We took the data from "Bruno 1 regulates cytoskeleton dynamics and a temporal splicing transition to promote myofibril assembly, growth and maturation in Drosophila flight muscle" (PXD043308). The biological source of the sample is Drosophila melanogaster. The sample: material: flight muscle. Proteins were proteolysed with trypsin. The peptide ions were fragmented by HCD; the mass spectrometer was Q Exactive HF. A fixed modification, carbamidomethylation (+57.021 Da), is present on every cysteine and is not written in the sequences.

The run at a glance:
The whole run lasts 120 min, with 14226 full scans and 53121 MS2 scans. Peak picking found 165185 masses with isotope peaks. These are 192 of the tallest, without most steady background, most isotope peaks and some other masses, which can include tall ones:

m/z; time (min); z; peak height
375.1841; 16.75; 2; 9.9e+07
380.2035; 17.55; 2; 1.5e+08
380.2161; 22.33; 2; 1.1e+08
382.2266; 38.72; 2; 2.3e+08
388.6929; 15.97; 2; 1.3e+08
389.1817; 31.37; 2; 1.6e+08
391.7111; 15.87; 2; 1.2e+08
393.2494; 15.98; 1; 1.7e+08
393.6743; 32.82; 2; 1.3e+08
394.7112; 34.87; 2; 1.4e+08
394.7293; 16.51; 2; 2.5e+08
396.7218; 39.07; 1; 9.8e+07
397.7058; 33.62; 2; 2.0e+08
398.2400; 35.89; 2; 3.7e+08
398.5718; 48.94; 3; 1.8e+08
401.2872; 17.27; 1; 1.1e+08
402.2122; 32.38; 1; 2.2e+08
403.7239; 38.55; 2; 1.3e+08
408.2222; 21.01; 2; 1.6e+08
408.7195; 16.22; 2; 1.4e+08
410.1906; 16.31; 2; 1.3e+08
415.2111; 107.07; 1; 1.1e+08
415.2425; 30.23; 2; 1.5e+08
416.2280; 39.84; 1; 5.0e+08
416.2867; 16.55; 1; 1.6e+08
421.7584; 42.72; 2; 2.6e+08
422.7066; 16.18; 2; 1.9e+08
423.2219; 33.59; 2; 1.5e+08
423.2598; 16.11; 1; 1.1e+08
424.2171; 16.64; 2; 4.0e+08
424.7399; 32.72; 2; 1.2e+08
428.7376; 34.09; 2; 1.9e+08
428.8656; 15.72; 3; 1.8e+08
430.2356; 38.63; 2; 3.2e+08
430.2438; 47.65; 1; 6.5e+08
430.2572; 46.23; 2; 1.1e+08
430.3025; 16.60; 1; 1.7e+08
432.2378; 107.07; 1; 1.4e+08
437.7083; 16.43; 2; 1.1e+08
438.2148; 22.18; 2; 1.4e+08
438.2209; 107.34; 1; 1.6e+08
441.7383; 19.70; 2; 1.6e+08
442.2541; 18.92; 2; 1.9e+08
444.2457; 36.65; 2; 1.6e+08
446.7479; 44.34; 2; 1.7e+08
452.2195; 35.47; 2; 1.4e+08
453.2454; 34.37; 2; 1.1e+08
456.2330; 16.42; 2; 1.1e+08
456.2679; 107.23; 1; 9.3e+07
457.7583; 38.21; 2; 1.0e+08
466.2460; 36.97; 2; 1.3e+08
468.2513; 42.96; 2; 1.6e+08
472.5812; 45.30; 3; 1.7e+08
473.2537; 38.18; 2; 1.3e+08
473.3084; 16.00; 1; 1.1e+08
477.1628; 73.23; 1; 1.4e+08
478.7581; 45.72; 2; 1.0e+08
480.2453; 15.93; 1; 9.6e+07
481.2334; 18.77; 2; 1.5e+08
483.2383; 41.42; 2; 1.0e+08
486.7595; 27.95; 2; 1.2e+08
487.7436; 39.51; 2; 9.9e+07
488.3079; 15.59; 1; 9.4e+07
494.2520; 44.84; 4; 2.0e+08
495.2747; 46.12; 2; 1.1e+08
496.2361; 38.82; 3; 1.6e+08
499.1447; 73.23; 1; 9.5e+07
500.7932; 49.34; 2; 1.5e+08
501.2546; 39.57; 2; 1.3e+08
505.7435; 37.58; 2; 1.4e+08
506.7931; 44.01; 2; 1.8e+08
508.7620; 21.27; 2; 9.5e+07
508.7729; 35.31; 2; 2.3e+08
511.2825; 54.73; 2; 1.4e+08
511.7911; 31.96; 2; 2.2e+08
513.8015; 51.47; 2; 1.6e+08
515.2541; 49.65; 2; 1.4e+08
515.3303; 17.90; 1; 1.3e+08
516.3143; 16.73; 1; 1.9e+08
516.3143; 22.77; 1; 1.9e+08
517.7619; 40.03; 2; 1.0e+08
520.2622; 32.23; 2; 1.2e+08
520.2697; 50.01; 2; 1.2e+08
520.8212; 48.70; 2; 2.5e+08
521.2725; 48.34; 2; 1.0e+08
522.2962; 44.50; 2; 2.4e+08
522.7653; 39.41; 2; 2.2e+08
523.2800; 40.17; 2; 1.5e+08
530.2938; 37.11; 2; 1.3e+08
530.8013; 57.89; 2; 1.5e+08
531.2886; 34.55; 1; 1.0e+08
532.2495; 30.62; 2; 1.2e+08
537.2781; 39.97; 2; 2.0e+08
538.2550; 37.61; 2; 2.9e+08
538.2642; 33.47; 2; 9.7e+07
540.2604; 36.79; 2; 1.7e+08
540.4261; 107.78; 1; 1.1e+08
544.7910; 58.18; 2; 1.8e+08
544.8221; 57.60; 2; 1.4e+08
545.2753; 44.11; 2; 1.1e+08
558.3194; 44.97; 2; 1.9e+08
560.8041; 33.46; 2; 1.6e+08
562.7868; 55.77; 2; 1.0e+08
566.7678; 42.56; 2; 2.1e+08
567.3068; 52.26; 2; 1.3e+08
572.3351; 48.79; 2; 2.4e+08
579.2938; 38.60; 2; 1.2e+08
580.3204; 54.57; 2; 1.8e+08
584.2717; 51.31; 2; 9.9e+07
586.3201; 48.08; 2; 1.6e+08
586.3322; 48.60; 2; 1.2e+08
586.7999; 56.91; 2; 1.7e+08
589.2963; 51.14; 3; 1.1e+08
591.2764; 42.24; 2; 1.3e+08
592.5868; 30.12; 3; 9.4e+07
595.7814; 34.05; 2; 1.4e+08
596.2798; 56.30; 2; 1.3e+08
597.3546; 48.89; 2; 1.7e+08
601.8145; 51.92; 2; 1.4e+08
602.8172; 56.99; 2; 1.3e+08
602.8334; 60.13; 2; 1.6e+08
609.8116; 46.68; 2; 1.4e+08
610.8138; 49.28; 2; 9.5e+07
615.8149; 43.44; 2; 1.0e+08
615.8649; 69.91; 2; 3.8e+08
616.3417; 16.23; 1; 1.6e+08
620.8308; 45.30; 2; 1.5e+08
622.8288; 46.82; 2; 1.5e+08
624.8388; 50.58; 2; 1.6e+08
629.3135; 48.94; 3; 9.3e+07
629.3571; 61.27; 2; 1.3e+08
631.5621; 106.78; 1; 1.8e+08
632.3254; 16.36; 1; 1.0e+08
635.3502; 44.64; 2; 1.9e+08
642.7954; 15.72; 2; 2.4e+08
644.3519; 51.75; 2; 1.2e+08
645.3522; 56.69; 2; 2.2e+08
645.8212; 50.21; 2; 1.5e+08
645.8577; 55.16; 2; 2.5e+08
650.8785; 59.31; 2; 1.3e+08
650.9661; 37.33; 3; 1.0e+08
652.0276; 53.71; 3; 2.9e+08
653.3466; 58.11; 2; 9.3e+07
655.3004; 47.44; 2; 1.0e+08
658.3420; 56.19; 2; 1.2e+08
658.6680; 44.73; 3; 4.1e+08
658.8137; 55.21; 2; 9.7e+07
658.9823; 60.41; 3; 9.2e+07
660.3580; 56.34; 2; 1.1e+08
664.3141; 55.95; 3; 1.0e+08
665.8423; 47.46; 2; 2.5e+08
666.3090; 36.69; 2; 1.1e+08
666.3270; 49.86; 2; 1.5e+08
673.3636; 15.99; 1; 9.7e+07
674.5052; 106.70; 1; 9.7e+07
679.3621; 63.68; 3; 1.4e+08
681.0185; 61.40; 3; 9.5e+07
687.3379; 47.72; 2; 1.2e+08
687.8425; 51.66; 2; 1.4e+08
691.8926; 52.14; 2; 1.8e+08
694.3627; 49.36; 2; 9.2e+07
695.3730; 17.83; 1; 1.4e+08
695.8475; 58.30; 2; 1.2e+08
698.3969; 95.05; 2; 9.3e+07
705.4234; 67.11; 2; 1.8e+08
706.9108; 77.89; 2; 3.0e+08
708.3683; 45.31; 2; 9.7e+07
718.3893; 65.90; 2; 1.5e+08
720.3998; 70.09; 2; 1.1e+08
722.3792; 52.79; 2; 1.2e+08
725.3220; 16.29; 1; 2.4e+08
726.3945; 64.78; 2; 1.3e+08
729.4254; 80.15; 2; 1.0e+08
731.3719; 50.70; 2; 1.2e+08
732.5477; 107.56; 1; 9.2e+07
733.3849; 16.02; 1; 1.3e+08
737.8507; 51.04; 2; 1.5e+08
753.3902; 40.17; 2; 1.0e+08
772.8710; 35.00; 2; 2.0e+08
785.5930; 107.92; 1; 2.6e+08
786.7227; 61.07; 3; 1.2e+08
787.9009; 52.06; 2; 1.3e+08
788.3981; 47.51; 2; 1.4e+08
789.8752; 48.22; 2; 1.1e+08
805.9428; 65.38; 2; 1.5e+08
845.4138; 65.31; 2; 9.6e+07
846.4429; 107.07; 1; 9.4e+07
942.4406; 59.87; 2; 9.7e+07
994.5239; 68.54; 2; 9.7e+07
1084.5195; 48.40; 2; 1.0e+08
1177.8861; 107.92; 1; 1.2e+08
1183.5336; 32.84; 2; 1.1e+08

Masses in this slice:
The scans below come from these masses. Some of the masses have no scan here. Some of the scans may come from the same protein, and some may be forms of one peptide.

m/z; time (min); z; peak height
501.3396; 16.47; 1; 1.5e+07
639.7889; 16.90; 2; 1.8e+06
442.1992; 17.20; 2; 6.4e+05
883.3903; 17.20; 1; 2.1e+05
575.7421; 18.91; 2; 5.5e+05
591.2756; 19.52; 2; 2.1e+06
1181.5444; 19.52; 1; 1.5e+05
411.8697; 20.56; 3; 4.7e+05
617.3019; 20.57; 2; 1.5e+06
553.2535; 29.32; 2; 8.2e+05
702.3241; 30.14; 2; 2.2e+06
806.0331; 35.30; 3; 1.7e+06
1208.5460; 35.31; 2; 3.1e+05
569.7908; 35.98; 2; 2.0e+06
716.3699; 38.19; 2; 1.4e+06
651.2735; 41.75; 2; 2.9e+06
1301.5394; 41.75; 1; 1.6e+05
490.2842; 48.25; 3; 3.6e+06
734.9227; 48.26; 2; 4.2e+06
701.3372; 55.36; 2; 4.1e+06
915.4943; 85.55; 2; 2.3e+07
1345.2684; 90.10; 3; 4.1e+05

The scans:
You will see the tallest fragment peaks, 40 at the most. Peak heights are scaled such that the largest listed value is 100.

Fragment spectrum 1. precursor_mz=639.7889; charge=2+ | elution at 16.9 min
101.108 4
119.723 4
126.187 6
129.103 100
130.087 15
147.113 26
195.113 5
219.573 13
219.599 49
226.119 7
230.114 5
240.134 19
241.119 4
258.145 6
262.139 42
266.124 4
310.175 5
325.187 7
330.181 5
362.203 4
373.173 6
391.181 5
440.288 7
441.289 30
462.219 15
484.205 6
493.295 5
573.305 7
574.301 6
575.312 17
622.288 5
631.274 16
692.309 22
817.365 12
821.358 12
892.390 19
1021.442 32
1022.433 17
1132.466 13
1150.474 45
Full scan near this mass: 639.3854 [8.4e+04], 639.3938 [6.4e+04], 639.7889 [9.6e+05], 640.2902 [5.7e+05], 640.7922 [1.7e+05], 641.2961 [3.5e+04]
What each peak is:
a1: 101.108
y1-H2O: 129.103
y1-NH3: 130.087
y1: 147.113
b2-H2O: 240.134
b2-NH3: 241.119
b2: 258.145
y2: 262.139
y3-H2O: 373.173
y3: 391.181
y4: 462.219
precursor-NH3 2+: 631.274
y6: 692.309
b7: 817.365
y7: 821.358
y8: 892.390
y9: 1021.442
b10: 1132.466
y10: 1150.474
Best candidate: KEEAETEAEDK, probability 99%
From: SH3 domain-binding glutamic acid-rich protein homolog (Sh3beta, Q9NFP5)

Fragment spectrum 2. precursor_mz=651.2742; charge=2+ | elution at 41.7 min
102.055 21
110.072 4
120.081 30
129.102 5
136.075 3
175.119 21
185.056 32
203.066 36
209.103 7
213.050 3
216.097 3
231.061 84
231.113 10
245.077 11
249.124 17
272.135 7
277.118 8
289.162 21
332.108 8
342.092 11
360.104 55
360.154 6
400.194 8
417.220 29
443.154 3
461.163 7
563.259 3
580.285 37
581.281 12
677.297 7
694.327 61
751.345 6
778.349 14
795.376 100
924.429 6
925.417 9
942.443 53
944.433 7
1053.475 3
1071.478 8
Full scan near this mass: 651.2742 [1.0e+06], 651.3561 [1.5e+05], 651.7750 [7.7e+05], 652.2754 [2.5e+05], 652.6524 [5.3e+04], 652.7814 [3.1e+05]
What each peak is:
imm. E: 102.055
imm. F: 120.081
imm. Y: 136.075
y1: 175.119
a2: 203.066
b2-H2O: 213.050
int(TN): 216.097
b2: 231.061
int(FT-H2O): 231.113
int(DE): 245.077
int(FT): 249.124
y2-NH3: 272.135
int(EF): 277.118
y2: 289.162
a3: 332.108
b3-H2O: 342.092
b3: 360.104
y3-NH3: 400.194
y3: 417.220
y4-NH3: 563.259
y4: 580.285
y5-NH3: 677.297
y5: 694.327
y6-NH3: 778.349
y6: 795.376
y7-H2O: 924.429
y7-NH3: 925.417
y7: 942.443
y8-H2O: 1053.475
y8: 1071.478
Best candidate: DDEFTNYQNR, probability 99%
From: Cuticular protein 66D (Cpr66D, Q9VSN3)

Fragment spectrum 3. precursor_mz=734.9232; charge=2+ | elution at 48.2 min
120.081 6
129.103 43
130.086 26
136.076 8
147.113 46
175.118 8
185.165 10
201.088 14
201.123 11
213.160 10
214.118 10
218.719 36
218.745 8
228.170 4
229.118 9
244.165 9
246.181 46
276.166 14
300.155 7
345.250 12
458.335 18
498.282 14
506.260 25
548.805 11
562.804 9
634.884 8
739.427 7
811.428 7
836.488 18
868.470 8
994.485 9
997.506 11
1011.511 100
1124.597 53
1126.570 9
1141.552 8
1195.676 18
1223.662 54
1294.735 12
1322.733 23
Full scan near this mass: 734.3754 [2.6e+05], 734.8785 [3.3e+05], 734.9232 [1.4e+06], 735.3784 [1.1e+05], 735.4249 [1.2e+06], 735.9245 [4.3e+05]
What each peak is:
y1-H2O: 129.103
y1-NH3: 130.086
y1: 147.113
int(VI-CO): 185.165
b2: 201.088
int(EV-CO): 201.123
int(VI): 213.160
y2-H2O: 228.170
int(EV): 229.118
y2: 246.181
b3: 300.155
y3: 345.250
y4: 458.335
b9 2+: 506.260
b10 2+: 562.804
y11 2+: 634.884
b9-NH3: 994.485
b9: 1011.511
b10: 1124.597
a11: 1195.676
b11: 1223.662
a12: 1294.735
b12: 1322.733
Best candidate: AEVIREPTDIVVK, probability 99%
From: Cuticular protein 66D (Cpr66D, Q9VSN3)

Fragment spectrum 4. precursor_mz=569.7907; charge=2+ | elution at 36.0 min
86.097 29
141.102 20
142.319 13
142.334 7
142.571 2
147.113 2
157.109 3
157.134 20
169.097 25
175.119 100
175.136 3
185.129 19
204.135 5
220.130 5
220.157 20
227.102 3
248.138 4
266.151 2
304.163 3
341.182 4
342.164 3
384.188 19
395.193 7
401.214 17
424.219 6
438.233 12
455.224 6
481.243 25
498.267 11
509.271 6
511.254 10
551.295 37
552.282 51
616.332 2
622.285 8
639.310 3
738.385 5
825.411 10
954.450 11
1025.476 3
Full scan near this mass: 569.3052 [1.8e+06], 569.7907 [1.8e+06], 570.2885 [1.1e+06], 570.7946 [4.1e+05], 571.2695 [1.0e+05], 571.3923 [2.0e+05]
What each peak is:
imm. L/I: 86.097
y1: 147.113
a2: 157.134
b2: 185.129
y2: 204.135
y4: 424.219
y5: 511.254
y6-NH3: 622.285
y6: 639.310
y7: 738.385
y8: 825.411
y9: 954.450
Best candidate: LAESVQSGYGK, probability 99%
From: HDC12925 (Dmel\CG42394, Q6IKC0)

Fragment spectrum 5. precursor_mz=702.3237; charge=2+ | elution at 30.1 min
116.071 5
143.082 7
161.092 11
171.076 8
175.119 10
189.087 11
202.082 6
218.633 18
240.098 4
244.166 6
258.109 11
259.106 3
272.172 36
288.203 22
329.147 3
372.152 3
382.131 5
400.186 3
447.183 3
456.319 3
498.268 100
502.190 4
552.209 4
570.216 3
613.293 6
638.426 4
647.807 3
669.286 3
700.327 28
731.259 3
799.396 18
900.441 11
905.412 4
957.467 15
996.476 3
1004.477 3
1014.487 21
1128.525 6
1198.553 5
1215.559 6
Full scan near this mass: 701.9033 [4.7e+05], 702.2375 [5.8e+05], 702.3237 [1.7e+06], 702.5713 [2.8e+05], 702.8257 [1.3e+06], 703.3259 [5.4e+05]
What each peak is:
a2: 161.092
b2-H2O: 171.076
y1: 175.119
b2: 189.087
int(SN): 202.082
b3-H2O: 258.109
int(SNG): 259.106
y2: 272.172
b4-H2O: 372.152
b5: 447.183
y4: 498.268
y5: 613.293
y6: 700.327
y7: 799.396
y8: 900.441
y9: 957.467
y10-H2O: 996.476
y10: 1014.487
y11: 1128.525
y12: 1215.559
Best candidate: STSNGGTVSDPEPR, probability 99%
From: SH3 domain-binding glutamic acid-rich protein homolog (Sh3beta, Q9NFP5)

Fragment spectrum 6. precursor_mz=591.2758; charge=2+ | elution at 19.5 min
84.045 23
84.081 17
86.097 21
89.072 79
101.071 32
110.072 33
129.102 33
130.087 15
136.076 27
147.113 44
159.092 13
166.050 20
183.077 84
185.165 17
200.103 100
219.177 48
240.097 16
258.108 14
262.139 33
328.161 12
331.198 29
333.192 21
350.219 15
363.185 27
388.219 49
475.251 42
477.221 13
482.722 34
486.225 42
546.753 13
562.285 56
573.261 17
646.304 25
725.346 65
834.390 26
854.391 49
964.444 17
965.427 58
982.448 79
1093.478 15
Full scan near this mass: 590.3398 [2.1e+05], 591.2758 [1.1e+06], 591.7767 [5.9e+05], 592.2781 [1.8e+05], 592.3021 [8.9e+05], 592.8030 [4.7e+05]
What each peak is:
imm. E-H2O: 84.045
imm. K-NH3: 84.081
imm. Q: 101.071
y1-H2O: 129.102
y1-NH3: 130.087
imm. Y: 136.076
y1: 147.113
b2-NH3: 183.077
b2: 200.103
int(QE-H2O): 240.097
int(QE): 258.108
b3: 328.161
y3: 331.198
y4: 388.219
y5: 475.251
y9-H2O 2+: 482.722
y10-H2O 2+: 546.753
y6: 562.285
y7: 725.346
y8: 854.391
y9-H2O: 964.444
y9-NH3: 965.427
y9: 982.448
y10-NH3: 1093.478
Best candidate: AQQEYSSGPSK, probability 99%
From: Cuticular protein 66D (Cpr66D, Q9VSN3)

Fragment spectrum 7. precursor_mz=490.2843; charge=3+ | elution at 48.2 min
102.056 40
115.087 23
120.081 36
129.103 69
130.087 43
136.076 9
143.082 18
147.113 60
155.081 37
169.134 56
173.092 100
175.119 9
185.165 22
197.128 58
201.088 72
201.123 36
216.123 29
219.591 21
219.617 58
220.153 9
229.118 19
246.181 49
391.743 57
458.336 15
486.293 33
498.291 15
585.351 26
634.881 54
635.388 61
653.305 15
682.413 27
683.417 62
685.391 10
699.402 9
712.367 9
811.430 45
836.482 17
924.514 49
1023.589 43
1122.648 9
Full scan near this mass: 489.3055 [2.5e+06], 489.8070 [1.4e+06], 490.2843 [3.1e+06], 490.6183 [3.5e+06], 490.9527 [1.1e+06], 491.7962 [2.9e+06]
Same neutral mass as scan 3, at another charge and at about the same time. Recurring here: scan 3's b2, y1, y2, y4 and y11 2+.
What each peak is:
imm. E: 102.056
y1-H2O: 129.103
y1-NH3: 130.087
y1: 147.113
a2: 173.092
b2: 201.088
y2: 246.181
y4: 458.336
y10 2+: 585.351
y11 2+: 634.881
y11 2+ M+1: 635.388
y12 2+: 699.402
Best candidate: AEVIREPTDIVVK, probability 99%
From: Cuticular protein 66D (Cpr66D, Q9VSN3)

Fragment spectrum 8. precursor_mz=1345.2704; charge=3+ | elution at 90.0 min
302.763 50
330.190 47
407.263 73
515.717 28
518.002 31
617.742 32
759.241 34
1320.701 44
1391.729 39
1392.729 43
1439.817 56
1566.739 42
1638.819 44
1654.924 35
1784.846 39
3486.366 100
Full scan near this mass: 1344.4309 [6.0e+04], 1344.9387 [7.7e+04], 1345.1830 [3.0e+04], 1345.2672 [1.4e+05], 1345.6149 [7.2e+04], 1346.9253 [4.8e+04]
What each peak is:
b3-H2O: 330.190
y3: 407.263
y11: 1320.701
y12: 1391.729
y12 M+1: 1392.729
y15: 1784.846
Best candidate: HPLPPQLFN(deam)DDEYCGDYDAFDMANEIDTLEVFLK selected as M+1, probability 25%; or HPLPPQLFNDDEYCGDYDAFDMANEIDTLEVFLK selected as M+2, probability 25%; or HPLPPQ(deam)LFNDDEYCGDYDAFDMANEIDTLEVFLK selected as M+1, probability 5%
Deamidation and a 13C precursor both add about 1 Da.
From: SH3 domain-binding glutamic acid-rich protein homolog (Sh3beta, Q9NFP5), if the peptide is right

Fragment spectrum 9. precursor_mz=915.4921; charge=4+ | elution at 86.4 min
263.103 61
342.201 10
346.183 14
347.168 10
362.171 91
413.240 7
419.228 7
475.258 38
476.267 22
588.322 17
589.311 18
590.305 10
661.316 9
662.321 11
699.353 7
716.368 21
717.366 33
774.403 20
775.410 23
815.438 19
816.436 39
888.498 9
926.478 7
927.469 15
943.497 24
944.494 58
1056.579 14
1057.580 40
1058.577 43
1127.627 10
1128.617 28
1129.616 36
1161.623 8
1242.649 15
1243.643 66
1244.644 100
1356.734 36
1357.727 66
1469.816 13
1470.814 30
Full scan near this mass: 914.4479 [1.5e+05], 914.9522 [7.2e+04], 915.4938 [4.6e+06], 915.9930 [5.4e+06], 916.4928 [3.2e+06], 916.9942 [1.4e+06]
What each peak is: -
Best candidate: unknown
Several fragments fit a peptide of similar m/z: DFVLLDAIQVQLENGR [z=2] - b2 263.103, y3 346.183, b3 362.171, b4 475.258, y6 716.368, b7 774.403, y7 815.438, y8 943.497, y9 1056.579, y11 1242.649

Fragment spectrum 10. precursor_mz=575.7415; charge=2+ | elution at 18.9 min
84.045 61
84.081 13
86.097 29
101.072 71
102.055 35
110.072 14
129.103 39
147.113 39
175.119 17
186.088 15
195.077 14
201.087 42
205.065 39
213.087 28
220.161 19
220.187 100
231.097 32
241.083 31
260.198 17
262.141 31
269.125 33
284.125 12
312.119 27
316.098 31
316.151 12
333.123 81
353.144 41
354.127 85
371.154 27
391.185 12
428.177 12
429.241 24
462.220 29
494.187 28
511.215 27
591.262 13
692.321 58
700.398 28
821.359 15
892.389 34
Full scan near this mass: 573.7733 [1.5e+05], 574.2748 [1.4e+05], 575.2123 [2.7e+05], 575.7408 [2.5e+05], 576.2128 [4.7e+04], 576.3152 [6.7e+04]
Compared with scan 1, the neutral mass is about 128.09 Da lighter. Shared peaks include scan 1's y1, y2, y3, y4, y6, y7 and y8.
What each peak is:
imm. E-H2O: 84.045
imm. K-NH3: 84.081
a1: 102.055
y1-H2O: 129.103
y1: 147.113
a2: 231.097
b2-H2O: 241.083
y2: 262.141
b3-H2O: 312.119
y3: 391.185
y4: 462.220
y9 2+: 511.215
y5: 591.262
y6: 692.321
y7: 821.359
y8: 892.389
Best candidate: EEAETEAEDK, probability 99%
From: SH3 domain-binding glutamic acid-rich protein homolog (Sh3beta, Q9NFP5)

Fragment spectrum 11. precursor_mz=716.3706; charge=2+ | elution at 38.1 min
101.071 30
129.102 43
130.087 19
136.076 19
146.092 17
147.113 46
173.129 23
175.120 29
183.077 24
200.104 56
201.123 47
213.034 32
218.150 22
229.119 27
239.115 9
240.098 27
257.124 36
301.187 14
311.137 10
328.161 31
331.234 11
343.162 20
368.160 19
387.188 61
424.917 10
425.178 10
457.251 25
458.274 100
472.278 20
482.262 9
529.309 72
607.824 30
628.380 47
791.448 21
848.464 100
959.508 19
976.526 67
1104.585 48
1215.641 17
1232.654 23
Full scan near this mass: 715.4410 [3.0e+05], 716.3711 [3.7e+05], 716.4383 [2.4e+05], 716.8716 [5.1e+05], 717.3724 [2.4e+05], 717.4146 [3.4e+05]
What each peak is:
imm. Q: 101.071
imm. Y: 136.076
y1: 175.120
b2-NH3: 183.077
b2: 200.104
int(QQ): 257.124
b3-NH3: 311.137
b3: 328.161
y4: 458.274
y5: 529.309
y11-H2O 2+: 607.824
y6: 628.380
y7: 791.448
y8: 848.464
y9-NH3: 959.508
y9: 976.526
y10: 1104.585
y11: 1232.654
Best candidate: AQQQQGYVAPSVR, probability 99%
From: Cuticular protein 66D (Cpr66D, Q9VSN3)

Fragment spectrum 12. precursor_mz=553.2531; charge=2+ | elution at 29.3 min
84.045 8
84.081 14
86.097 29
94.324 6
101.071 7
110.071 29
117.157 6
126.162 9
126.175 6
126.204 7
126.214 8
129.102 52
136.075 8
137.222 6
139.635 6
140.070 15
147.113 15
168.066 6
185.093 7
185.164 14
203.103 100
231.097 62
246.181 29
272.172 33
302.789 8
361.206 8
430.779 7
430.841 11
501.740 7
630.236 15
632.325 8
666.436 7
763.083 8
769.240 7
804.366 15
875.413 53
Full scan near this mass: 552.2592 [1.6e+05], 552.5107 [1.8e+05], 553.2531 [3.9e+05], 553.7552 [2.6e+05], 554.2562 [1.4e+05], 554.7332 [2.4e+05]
What each peak is:
imm. E-H2O: 84.045
imm. K-NH3: 84.081
y1-H2O: 129.102
y1: 147.113
a2: 203.103
b2: 231.097
y2: 246.181
y3: 361.206
y6: 632.325
y8: 804.366
y9: 875.413
Best candidate: TEAGDGDVDVK, probability 99%
From: SH3 domain-binding glutamic acid-rich protein homolog (Sh3beta, Q9NFP5)

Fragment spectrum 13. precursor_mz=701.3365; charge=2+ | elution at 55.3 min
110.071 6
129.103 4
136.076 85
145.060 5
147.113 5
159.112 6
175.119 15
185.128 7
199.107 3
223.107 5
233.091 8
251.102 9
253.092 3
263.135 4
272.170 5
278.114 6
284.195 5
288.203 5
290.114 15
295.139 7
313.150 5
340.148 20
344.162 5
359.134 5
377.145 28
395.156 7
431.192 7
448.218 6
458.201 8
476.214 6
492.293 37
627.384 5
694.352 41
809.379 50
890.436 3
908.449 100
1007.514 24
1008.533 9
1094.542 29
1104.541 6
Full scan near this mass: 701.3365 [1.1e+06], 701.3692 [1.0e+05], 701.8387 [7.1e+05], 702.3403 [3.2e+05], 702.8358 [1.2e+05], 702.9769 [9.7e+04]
What each peak is:
imm. Y: 136.076
b2: 145.060
y1: 175.119
int(SY-CO): 223.107
int(SY-H2O): 233.091
int(SY): 251.102
y2: 288.203
b3-H2O: 290.114
b4-H2O: 377.145
b4: 395.156
b5-H2O: 476.214
y4: 492.293
y6: 694.352
y7: 809.379
y8-H2O: 890.436
y8: 908.449
y9: 1007.514
y10: 1094.542
Best candidate: GSYSVVDSDGFIR, probability 99%
From: Cuticular protein 66D (Cpr66D, Q9VSN3)

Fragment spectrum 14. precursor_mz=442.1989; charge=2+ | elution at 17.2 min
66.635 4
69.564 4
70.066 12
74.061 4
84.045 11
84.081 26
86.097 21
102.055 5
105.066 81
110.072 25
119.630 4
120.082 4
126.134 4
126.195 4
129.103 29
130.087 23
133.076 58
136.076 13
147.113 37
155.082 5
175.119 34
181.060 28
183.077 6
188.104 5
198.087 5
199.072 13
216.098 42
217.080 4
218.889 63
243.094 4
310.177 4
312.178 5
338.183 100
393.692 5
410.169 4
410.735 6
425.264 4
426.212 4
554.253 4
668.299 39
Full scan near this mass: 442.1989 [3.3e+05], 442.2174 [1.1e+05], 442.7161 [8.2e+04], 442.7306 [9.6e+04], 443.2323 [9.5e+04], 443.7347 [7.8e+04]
What each peak is:
imm. T: 74.061
imm. Q-NH3: 84.045
imm. Y: 136.076
y1: 175.119
a2: 188.104
b2-H2O: 198.087
b2-NH3: 199.072
b2: 216.098
y2: 338.183
y4: 554.253
y5: 668.299
Best candidate: SQNTDYR, probability 90%
From: Endonuclease (EndoG, Q7JXB9)

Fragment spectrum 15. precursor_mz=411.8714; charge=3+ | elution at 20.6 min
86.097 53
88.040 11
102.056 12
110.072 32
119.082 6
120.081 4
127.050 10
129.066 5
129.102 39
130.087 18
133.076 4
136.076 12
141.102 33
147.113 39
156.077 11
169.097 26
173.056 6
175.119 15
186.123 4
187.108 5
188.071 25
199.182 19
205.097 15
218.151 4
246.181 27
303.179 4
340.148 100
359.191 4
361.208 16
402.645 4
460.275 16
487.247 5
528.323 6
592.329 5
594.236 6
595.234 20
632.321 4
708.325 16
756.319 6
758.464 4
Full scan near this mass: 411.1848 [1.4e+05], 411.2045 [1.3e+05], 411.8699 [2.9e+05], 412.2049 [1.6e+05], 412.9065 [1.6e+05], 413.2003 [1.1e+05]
Compared with scan 12, the neutral mass is about 128.10 Da heavier. Shared peaks include that scan's y1, y2, y3 and y6. Moved by the same mass: that scan's b2 to 359.191 (b3 here).
What each peak is:
imm. D: 88.040
imm. E: 102.056
y1-H2O: 129.102
y1-NH3: 130.087
y1: 147.113
y2: 246.181
b3: 359.191
y3: 361.208
y4: 460.275
b5: 487.247
y6: 632.321
b8-H2O: 756.319
Best candidate: KTEAGDGDVDVK, probability 99%
From: SH3 domain-binding glutamic acid-rich protein homolog (Sh3beta, Q9NFP5)

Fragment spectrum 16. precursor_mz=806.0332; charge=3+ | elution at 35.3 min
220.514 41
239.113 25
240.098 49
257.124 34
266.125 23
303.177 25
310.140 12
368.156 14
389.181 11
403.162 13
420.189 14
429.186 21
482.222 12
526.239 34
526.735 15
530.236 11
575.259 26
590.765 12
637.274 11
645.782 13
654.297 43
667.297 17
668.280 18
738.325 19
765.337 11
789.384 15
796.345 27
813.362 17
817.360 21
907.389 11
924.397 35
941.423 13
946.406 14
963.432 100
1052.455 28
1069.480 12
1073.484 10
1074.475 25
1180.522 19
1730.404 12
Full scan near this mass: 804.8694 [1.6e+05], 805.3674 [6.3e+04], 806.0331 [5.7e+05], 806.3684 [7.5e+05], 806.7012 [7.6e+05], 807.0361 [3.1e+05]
What each peak is:
b2-H2O: 239.113
b2-NH3: 240.098
b2: 257.124
int(QH): 266.125
y2: 310.140
int(PQY): 389.181
b3-NH3: 403.162
b3: 420.189
int(YQH): 429.186
y7 2+: 482.222
b8-H2O 2+: 526.239
b8-NH3 2+: 526.735
b4-H2O: 530.236
y4: 575.259
b9-NH3 2+: 590.765
b10-H2O 2+: 654.297
b5-H2O: 667.297
b5-NH3: 668.280
y5: 738.325
b6-NH3: 796.345
b6: 813.362
int(PQYHQY): 817.360
b7-NH3: 924.397
b7: 941.423
y7-NH3: 946.406
y7: 963.432
b8-NH3: 1052.455
b8: 1069.480
y8-NH3: 1074.475
b9-NH3: 1180.522
Best candidate: QQYQHQQQQQQPQYHQYQ, probability 99%
From: Cuticular protein 66D (Cpr66D, Q9VSN3)

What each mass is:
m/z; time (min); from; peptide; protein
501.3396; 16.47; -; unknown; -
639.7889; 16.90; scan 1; KEEAETEAEDK; Sh3beta
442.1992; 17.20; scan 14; SQNTDYR; EndoG
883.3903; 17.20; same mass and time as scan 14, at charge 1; SQNTDYR; EndoG
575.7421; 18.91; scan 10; EEAETEAEDK; Sh3beta
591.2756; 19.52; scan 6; AQQEYSSGPSK; Cpr66D
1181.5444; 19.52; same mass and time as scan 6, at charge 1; AQQEYSSGPSK; Cpr66D
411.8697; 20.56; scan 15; KTEAGDGDVDVK; Sh3beta
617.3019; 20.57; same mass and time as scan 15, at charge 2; KTEAGDGDVDVK; Sh3beta
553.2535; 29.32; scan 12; TEAGDGDVDVK; Sh3beta
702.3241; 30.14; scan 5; STSNGGTVSDPEPR; Sh3beta
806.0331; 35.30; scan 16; QQYQHQQQQQQPQYHQYQ; Cpr66D
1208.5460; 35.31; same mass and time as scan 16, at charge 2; QQYQHQQQQQQPQYHQYQ; Cpr66D
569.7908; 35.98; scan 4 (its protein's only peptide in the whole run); LAESVQSGYGK; HDC12925 (Q6IKC0) (rests on one peptide)
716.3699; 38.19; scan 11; AQQQQGYVAPSVR; Cpr66D
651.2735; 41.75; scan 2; DDEFTNYQNR; Cpr66D
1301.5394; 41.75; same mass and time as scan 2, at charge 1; DDEFTNYQNR; Cpr66D
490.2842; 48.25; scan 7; AEVIREPTDIVVK; Cpr66D
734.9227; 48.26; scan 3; AEVIREPTDIVVK; Cpr66D
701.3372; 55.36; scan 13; GSYSVVDSDGFIR; Cpr66D
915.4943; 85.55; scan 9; unknown; -
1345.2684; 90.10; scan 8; HPLPPQLFN(deam)DDEYCGDYDAFDMANEIDTLEVFLK selected as M+1 (only a guess); Sh3beta, if the peptide is right

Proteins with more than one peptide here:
- Scans 1, 5, 10, 12 and 15: 5 peptides of SH3 domain-binding glutamic acid-rich protein homolog (Sh3beta, Q9NFP5). These scans cover residues 55-68 and 127-149 of its 158 residues. Scan 8 may belong here too.
- Scans 2, 3, 6, 7, 11, 13 and 16: 6 peptides of Cuticular protein 66D (Cpr66D, Q9VSN3). These scans cover residues 82-94, 166-175, 186-198, 212-224 and 242-270 of its 270 residues.